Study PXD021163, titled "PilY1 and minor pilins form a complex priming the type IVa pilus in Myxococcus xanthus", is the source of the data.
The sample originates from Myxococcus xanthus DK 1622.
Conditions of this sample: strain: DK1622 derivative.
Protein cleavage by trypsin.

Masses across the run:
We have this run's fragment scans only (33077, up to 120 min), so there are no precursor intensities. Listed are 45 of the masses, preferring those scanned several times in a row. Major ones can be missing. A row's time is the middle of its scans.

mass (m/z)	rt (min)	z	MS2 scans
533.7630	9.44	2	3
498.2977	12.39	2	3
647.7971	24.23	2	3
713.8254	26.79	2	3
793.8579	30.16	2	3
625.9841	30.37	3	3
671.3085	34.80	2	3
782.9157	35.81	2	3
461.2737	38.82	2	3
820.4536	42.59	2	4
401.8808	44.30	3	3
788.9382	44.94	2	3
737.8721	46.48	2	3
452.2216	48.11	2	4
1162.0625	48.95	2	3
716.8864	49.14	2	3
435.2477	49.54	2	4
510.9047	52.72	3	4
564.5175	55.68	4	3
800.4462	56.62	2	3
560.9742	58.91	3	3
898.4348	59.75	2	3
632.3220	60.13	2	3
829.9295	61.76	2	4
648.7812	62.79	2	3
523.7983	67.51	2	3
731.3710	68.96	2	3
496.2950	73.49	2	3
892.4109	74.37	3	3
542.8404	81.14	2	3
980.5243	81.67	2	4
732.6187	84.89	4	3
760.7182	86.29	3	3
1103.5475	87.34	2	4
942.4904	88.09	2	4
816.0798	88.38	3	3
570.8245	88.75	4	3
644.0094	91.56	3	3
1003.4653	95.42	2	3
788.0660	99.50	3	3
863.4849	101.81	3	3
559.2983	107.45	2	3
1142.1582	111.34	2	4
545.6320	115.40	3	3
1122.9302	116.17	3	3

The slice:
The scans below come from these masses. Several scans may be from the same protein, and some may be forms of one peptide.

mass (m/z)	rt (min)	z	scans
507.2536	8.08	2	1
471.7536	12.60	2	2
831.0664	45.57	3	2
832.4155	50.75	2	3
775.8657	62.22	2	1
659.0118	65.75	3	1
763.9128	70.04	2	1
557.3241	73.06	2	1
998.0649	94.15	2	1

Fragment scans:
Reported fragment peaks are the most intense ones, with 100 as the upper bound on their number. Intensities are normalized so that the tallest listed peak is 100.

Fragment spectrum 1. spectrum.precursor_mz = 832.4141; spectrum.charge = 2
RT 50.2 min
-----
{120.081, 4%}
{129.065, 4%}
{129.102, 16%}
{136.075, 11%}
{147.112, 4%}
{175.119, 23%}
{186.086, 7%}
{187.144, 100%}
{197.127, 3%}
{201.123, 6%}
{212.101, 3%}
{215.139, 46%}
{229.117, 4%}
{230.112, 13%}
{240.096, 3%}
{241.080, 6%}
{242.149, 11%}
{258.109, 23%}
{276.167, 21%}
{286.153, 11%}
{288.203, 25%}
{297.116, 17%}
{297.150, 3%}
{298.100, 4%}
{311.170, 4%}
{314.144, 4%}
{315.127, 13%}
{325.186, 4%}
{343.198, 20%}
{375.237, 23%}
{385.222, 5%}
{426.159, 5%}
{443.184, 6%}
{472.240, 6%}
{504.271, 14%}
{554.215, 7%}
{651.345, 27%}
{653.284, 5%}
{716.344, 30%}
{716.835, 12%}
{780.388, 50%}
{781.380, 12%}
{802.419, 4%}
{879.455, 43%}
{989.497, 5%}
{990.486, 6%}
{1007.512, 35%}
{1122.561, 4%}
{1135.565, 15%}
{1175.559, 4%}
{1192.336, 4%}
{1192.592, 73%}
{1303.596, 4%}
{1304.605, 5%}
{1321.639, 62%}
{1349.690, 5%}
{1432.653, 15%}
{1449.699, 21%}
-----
Candidate: TLQEGQQVEFEVTR
Match confidence: 90%
From: Cold-shock protein CspB (cspB, Q1D1L2)
Ion assignments: 175.119 y1+, 276.167 y2+, 375.237 y3+, 504.271 y4+, 651.345 y5+, 780.388 y6+, 879.455 y7+, 1007.512 y8+, 1135.565 y9+, 1192.592 y10+, 1321.639 y11+, 1449.699 y12+, 215.139 b2+, 343.198 b3+, 472.240 b4+, 989.497 y8-H2O+, 990.486 y8-NH3+, 1175.559 y10-NH3+, 1304.605 y11-NH3+, 1432.653 y12-NH3+, 716.344 y12-H2O++, 716.835 y12-NH3++, 197.127 b2-H2O+, 325.186 b3-H2O+, 187.144 a2+, 186.086 int GQ, 201.123 int VT, 229.117 int VE, 230.112 int QE-CO, 240.096 int QE-H2O, 242.149 int LQ, 258.109 int QE, 314.144 int GQQ, 315.127 int QEG, 120.081 imm. F

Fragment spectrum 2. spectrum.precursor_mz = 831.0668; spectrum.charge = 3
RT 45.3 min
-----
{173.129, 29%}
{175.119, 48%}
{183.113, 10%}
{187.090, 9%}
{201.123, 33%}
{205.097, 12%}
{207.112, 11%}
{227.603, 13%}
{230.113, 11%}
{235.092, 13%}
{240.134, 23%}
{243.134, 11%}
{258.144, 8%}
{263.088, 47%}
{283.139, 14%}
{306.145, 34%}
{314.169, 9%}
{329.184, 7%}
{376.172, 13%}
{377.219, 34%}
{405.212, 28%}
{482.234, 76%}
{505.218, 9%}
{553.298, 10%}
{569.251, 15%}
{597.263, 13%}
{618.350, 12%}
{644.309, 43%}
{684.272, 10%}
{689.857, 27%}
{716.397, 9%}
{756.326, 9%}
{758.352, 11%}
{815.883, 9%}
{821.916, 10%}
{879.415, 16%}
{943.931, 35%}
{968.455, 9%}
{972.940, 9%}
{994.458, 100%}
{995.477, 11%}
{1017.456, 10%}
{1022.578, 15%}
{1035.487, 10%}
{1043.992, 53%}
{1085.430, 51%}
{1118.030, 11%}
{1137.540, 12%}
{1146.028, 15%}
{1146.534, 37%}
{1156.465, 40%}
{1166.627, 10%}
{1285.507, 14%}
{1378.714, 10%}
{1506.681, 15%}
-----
Candidate: VTGFVTEQNLDNRPPPEDGSYR
Match confidence: 99%
From: Lipoprotein signal peptidase (lspA, Q1DFD1)
Ion assignments: 175.119 y1+, 482.234 y4+, 597.263 y5+, 1017.456 y9+, 644.309 y11++, 758.352 y13++, 879.415 y15++, 943.931 y16++, 994.458 y17++, 1043.992 y18++, 1146.028 y20++, 201.123 b2+, 258.144 b3+, 405.212 b4+, 1035.487 y18-NH3++, 183.113 b2-H2O+, 240.134 b3-H2O+, 173.129 a2+, 377.219 a4+, 205.097 int GF, 306.145 int TGF, 1146.534 y20++ iso1

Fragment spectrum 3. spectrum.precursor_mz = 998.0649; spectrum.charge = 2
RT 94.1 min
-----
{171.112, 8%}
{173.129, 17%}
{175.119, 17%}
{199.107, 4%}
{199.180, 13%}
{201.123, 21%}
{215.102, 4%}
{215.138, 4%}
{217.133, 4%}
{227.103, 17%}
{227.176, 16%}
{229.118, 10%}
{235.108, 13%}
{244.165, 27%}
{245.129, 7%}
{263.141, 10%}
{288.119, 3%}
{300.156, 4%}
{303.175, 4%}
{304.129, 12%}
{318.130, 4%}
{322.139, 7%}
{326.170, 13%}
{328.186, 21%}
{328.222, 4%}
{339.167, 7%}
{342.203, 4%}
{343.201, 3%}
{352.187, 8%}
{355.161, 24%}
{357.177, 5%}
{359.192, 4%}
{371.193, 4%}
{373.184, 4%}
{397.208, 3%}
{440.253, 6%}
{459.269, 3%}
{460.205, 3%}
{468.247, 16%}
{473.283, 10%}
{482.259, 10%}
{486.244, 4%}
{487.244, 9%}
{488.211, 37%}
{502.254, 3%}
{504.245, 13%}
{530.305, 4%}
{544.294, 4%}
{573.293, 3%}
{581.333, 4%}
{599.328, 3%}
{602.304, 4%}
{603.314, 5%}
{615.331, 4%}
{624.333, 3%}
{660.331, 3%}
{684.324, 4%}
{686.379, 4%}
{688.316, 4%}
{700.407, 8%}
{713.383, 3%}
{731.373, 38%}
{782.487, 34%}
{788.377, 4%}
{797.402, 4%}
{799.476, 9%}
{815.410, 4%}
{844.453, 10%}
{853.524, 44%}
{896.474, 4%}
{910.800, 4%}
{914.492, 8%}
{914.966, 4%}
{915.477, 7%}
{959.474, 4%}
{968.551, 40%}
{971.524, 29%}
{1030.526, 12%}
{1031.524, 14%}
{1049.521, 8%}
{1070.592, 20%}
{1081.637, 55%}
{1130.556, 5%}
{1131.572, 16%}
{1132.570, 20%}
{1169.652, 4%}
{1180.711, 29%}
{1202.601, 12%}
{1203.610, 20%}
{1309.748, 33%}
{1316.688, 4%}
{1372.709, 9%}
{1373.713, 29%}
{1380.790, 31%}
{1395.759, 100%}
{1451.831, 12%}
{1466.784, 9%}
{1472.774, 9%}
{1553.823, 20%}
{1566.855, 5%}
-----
Candidate: LLTTDAAEVIDAPVLGLQR
Match confidence: 99%
From: Uncharacterized protein (MXAN_6819, Q1CXD7)
Ion assignments: 175.119 y1+, 303.175 y2+, 473.283 y4+, 782.487 y7+, 853.524 y8+, 968.551 y9+, 1081.637 y10+, 1180.711 y11+, 1309.748 y12+, 1380.790 y13+, 1451.831 y14+, 1566.855 y15+, 227.176 b2+, 328.222 b3+, 544.294 b5+, 615.331 b6+, 686.379 b7+, 815.410 b8+, 914.492 b9+, 797.402 b8-H2O+, 896.474 b9-H2O+, 199.180 a2+, 288.119 int TDA, 300.156 int AEV, 318.130 int TTD, 328.186 int VID, 342.203 int EVI, 371.193 int AAEV, 397.208 int IDAP
Likely interfering peptide: TVSSFVGLATGELPFQDPK (2+, m/z 997.02): 201.123 b2+, 244.165 y2+, 359.192 y3+, 731.373 y6+, 844.453 y7+, 1030.526 y9+, 1131.572 y10+, 1202.601 y11+, 1372.709 y13+

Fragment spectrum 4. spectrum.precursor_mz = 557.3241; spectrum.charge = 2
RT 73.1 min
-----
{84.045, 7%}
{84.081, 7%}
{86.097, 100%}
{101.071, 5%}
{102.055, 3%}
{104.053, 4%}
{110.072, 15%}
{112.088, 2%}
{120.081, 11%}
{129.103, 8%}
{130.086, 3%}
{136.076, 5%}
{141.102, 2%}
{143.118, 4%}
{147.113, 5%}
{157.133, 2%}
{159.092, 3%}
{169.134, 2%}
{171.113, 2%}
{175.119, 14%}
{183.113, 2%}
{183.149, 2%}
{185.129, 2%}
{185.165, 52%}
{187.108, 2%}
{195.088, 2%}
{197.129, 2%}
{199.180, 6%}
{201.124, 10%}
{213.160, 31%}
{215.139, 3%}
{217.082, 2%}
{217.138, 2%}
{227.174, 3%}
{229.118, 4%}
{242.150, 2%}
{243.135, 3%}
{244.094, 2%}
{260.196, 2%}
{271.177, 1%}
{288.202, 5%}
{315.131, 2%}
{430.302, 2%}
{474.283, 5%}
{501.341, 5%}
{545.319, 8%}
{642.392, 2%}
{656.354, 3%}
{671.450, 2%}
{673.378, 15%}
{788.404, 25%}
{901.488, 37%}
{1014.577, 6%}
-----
Candidate: VLLDQAWLR
Match confidence: 99%
From: Uncharacterized protein (MXAN_2426, Q1D9M7)
Ion assignments: 175.119 y1+, 288.202 y2+, 474.283 y3+, 545.319 y4+, 673.378 y5+, 788.404 y6+, 901.488 y7+, 1014.577 y8+, 213.160 b2+, 271.177 y2-NH3+, 656.354 y5-NH3+, 185.165 a2+, 199.180 int LL-CO, 201.124 int LD-CO, 227.174 int LL, 229.118 int LD, 244.094 int DQ, 315.131 int DQA, 84.045 imm. Q-NH3, 86.097 imm. L/I, 101.071 imm. Q, 112.088 imm. R-NH3, 159.092 imm. W

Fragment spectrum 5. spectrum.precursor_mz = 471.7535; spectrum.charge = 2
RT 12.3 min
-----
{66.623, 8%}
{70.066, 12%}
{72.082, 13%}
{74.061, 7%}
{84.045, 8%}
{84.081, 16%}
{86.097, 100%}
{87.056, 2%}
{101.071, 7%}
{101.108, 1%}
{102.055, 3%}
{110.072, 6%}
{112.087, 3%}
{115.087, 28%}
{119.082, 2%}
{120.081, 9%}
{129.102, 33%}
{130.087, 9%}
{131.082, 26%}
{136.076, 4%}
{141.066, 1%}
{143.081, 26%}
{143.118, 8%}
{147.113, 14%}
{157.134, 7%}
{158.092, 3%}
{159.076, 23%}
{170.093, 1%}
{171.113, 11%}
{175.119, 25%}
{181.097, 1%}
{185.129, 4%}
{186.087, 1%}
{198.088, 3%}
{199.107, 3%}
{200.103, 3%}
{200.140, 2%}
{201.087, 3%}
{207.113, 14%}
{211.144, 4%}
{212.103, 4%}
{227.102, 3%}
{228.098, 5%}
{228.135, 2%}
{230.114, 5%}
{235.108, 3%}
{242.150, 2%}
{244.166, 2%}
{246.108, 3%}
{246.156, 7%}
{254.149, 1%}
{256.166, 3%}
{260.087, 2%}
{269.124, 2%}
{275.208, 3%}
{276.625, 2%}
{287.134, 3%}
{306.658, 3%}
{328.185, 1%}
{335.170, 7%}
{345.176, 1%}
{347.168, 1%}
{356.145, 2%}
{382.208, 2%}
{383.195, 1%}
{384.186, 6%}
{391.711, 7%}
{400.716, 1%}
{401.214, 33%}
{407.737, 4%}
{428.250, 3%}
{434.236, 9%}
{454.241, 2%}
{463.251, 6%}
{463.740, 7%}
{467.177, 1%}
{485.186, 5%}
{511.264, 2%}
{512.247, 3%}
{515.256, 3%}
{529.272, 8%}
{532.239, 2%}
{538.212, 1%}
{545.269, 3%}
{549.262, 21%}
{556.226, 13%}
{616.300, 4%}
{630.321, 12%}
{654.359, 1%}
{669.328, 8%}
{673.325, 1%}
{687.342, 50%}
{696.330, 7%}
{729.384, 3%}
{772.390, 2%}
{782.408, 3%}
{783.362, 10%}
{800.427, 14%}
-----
Candidate: AALGTQPER
Match confidence: 99%
From: G/U mismatch-specific DNA glycosylase (mug, Q1D9T2)
Ion assignments: 175.119 y1+, 401.214 y3+, 529.272 y4+, 630.321 y5+, 687.342 y6+, 800.427 y7+, 400.716 y7++, 143.081 b2+, 256.166 b3+, 158.092 y1-NH3+, 287.134 y2-NH3+, 384.186 y3-NH3+, 511.264 y4-H2O+, 512.247 y4-NH3+, 306.658 y5-H2O++, 669.328 y6-H2O+, 335.170 y6-H2O++, 782.408 y7-H2O+, 391.711 y7-H2O++, 115.087 a2+, 131.082 int GT-CO, 141.066 int GT-H2O, 143.118 int LG-CO, 157.134 int AL-CO, 159.076 int GT, 171.113 int LG, 185.129 int AL, 199.107 int PE-CO, 212.103 int TQ-H2O, 227.102 int PE, 230.114 int TQ, 242.150 int ALG, 70.066 imm. P, 74.061 imm. T, 84.045 imm. E-H2O, 86.097 imm. L/I, 101.071 imm. Q, 102.055 imm. E, 112.087 imm. R-NH3

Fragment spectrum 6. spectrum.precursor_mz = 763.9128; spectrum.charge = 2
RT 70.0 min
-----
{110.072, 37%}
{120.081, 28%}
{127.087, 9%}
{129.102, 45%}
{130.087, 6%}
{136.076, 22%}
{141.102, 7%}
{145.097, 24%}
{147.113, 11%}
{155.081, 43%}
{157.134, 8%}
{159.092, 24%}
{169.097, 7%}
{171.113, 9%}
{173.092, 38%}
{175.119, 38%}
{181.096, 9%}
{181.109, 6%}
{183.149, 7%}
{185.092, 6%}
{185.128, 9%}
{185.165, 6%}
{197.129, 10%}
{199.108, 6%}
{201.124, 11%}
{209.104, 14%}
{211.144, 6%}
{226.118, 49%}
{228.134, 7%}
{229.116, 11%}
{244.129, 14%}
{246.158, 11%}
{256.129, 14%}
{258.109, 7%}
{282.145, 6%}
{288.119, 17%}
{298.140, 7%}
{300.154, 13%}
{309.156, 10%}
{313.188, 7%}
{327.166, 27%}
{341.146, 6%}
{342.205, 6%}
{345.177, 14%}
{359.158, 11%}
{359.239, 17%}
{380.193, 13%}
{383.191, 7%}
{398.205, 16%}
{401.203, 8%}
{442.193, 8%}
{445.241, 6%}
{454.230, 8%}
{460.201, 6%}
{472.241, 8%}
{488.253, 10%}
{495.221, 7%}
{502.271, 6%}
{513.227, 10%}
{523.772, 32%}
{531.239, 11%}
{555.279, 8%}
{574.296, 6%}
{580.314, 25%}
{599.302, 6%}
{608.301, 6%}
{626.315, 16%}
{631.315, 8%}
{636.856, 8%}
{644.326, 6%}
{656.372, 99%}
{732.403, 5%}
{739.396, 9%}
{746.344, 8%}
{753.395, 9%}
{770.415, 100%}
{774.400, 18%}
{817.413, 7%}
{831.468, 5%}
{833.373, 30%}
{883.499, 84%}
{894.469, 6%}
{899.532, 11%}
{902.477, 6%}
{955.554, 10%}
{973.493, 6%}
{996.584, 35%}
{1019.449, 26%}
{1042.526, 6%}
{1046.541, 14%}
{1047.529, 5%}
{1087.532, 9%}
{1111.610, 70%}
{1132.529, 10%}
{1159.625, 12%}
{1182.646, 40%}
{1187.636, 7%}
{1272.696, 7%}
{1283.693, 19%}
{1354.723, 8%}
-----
Candidate: ATATADLLNPAELAR
Match confidence: 99%
From: G/U mismatch-specific DNA glycosylase (mug, Q1D9T2)
Ion assignments: 175.119 y1+, 246.158 y2+, 359.239 y3+, 656.372 y6+, 770.415 y7+, 883.499 y8+, 996.584 y9+, 1111.610 y10+, 1182.646 y11+, 1283.693 y12+, 1354.723 y13+, 173.092 b2+, 244.129 b3+, 345.177 b4+, 531.239 b6+, 644.326 b7+, 753.395 y7-NH3+, 155.081 b2-H2O+, 226.118 b3-H2O+, 327.166 b4-H2O+, 398.205 b5-H2O+, 513.227 b6-H2O+, 626.315 b7-H2O+, 739.396 b8-H2O+, 145.097 a2+, 141.102 int PA-CO, 157.134 int LA-CO, 169.097 int PA, 185.128 int LA, 201.124 int DL-CO, 228.134 int LN, 229.116 int DL, 288.119 int TAD, 298.140 int PAE, 300.154 int ADL, 342.205 int DLL, 359.158 int ATAD, 401.203 int TADL
Likely interfering peptide: HAAERPEALALLWSDEAGQAR (3+, m/z 764.39): 209.104 b2+, 502.271 y5+, 631.315 y6+, 746.344 y7+, 833.373 y8+, 1019.449 y9+, 1046.541 b10+, 1159.625 b11+

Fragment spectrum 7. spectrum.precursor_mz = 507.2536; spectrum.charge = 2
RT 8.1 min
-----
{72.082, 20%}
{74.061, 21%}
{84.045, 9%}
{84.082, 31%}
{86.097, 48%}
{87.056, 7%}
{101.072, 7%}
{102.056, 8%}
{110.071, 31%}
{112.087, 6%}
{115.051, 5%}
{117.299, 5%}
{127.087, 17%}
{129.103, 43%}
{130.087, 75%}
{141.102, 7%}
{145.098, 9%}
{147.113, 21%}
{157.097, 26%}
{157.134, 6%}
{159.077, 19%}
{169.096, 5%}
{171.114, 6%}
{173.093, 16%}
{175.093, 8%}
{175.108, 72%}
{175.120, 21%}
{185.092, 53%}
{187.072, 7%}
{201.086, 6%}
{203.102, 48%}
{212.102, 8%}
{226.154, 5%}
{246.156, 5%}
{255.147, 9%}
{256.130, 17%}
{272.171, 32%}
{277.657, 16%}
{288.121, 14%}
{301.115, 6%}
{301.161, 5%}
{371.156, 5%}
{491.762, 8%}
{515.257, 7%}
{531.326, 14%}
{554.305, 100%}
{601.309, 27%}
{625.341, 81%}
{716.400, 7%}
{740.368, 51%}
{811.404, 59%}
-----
Candidate: TTADAPANPR
Match confidence: 99%
From: Uncharacterized protein (MXAN_2426, Q1D9M7)
Ion assignments: 175.120 y1+, 272.171 y2+, 554.305 y5+, 277.657 y5++, 625.341 y6+, 740.368 y7+, 811.404 y8+, 203.102 b2+, 255.147 y2-NH3+, 185.092 b2-H2O+, 256.130 b3-H2O+, 371.156 b4-H2O+, 74.061 a1+, 175.108 a2+, 141.102 int AP-CO, 145.098 int TA-CO, 159.077 int AD-CO, 169.096 int AP, 173.093 int TA, 187.072 int AD, 212.102 int NP, 288.121 int TAD, 87.056 imm. N, 112.087 imm. R-NH3

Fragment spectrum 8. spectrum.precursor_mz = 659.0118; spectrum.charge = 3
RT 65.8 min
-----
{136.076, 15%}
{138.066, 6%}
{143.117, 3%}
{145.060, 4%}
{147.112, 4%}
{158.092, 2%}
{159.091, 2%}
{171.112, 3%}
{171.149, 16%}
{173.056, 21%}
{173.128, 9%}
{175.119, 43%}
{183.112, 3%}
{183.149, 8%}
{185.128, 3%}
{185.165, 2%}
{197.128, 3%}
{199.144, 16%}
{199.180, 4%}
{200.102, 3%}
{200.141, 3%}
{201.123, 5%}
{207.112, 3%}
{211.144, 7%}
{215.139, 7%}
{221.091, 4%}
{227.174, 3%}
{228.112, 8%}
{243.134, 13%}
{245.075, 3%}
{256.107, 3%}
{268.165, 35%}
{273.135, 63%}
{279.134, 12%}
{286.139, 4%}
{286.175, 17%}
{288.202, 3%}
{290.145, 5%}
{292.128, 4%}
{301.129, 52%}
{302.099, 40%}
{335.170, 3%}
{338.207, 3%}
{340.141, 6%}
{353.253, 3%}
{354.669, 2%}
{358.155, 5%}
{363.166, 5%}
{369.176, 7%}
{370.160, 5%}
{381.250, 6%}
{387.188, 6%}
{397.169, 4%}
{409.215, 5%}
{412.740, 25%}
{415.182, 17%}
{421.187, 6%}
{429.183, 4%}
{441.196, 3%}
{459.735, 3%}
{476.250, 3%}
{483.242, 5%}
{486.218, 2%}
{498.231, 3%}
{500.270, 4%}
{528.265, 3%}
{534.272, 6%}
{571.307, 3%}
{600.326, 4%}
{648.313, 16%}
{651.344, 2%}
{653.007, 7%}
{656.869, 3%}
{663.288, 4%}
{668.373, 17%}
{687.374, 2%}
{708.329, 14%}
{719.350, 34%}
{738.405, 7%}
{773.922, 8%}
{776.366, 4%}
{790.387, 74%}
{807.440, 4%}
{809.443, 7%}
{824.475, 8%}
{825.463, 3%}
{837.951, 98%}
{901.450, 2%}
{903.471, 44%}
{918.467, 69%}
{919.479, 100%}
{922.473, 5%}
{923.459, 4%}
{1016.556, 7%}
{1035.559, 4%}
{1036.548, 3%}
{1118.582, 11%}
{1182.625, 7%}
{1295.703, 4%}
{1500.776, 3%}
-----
Candidate: HYGAAYLFLDRPGPLER
Match confidence: 99%
From: Uncharacterized protein (MXAN_2426, Q1D9M7)
Ion assignments: 175.119 y1+, 668.373 y6+, 824.475 y7+, 412.740 y7++, 600.326 y10++, 656.869 y11++, 738.405 y12++, 773.922 y13++, 809.443 y14++, 837.951 y15++, 919.479 y16++, 301.129 b2+, 358.155 b3+, 429.183 b4+, 663.288 b6+, 776.366 b7+, 158.092 y1-NH3+, 651.344 y6-NH3+, 807.440 y7-NH3+, 922.473 y8-NH3+, 1035.559 y9-NH3+, 1182.625 y10-NH3+, 1295.703 y11-NH3+, 340.141 b3-H2O+, 273.135 a2+, 653.007 precursor-H2O+++, 183.149 int PL-CO, 200.102 int GAA, 211.144 int PL, 215.139 int LE-CO, 221.091 int YG, 243.134 int LE, 268.165 int GPL, 292.128 int YGA, 363.166 int YGAA, 136.076 imm. Y
Likely interfering peptide: VVSIPLPSDAYR (2+, m/z 658.86): 199.144 b2+, 286.175 b3+, 708.329 y6+, 918.467 y8+, 1118.582 y10+

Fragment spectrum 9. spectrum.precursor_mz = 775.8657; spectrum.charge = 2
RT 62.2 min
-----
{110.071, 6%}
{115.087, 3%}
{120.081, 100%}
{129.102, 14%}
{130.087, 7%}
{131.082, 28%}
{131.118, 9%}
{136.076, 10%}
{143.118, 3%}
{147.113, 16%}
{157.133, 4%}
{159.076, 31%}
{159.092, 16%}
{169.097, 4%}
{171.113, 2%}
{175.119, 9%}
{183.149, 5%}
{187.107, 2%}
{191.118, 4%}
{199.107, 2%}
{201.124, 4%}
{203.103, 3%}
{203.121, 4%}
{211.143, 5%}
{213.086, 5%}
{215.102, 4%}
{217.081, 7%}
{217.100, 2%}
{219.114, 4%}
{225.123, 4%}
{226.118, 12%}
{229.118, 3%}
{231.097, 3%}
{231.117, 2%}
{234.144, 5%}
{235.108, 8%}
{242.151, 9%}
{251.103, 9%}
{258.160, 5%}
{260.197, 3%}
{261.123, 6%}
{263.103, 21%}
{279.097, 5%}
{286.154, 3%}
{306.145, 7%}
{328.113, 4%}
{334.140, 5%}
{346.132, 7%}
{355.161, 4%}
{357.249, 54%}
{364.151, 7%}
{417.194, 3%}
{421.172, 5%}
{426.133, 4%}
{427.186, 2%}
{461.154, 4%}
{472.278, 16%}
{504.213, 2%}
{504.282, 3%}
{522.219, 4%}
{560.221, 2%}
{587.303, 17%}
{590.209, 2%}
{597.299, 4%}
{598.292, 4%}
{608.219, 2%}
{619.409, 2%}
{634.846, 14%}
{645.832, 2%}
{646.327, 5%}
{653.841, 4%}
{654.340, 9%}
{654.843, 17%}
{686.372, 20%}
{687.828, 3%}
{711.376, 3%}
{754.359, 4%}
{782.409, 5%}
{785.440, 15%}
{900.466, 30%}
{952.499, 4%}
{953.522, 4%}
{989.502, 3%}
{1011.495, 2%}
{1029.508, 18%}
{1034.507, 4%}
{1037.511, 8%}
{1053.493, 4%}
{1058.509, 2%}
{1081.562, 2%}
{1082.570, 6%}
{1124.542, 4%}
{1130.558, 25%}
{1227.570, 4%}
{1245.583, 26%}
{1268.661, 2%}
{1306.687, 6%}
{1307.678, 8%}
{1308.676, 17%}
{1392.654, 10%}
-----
Candidate: SAFDTEDVVDDPLK
Match confidence: 99%
From: Uncharacterized protein (MXAN_2426, Q1D9M7)
Ion assignments: 147.113 y1+, 260.197 y2+, 357.249 y3+, 472.278 y4+, 587.303 y5+, 686.372 y6+, 785.440 y7+, 900.466 y8+, 1029.508 y9+, 1130.558 y10+, 1245.583 y11+, 1392.654 y12+, 159.076 b2+, 306.145 b3+, 421.172 b4+, 522.219 b5+, 129.102 y1-H2O+, 130.087 y1-NH3+, 1011.495 y9-H2O+, 1227.570 y11-H2O+, 687.828 y12-H2O++, 504.213 b5-H2O+, 131.082 a2+, 183.149 int PL-CO, 187.107 int DV-CO, 191.118 int AF-CO, 203.103 int TE-CO, 211.143 int PL, 213.086 int DP, 215.102 int DV, 217.081 int DT, 219.114 int AF, 231.097 int TE, 235.108 int FD-CO, 263.103 int FD, 328.113 int DDP, 334.140 int AFD, 364.151 int FDT, 461.154 int DTED, 120.081 imm. F

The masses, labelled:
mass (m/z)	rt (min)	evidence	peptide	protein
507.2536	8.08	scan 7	TTADAPANPR	Uncharacterized protein (Q1D9M7)
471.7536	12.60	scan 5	AALGTQPER	mug
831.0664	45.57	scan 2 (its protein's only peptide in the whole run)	VTGFVTEQNLDNRPPPEDGSYR	lspA (rests on one peptide)
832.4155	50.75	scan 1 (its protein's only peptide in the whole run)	TLQEGQQVEFEVTR	cspB (rests on one peptide)
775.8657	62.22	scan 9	SAFDTEDVVDDPLK	Uncharacterized protein (Q1D9M7)
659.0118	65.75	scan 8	HYGAAYLFLDRPGPLER	Uncharacterized protein (Q1D9M7)
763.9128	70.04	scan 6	ATATADLLNPAELAR	mug
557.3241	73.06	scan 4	VLLDQAWLR	Uncharacterized protein (Q1D9M7)
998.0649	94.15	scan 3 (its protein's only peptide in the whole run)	LLTTDAAEVIDAPVLGLQR	Uncharacterized protein (Q1CXD7) (rests on one peptide)

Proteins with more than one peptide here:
- Scans 4, 7, 8 and 9: 4 peptides of Uncharacterized protein (MXAN_2426, Q1D9M7). These scans cover residues 113-126, 186-204 and 445-461 of its 545 residues.
- Scans 5 and 6: 2 peptides of G/U mismatch-specific DNA glycosylase (mug, Q1D9T2). These scans cover residues 72-86 and 120-128 of its 166 residues.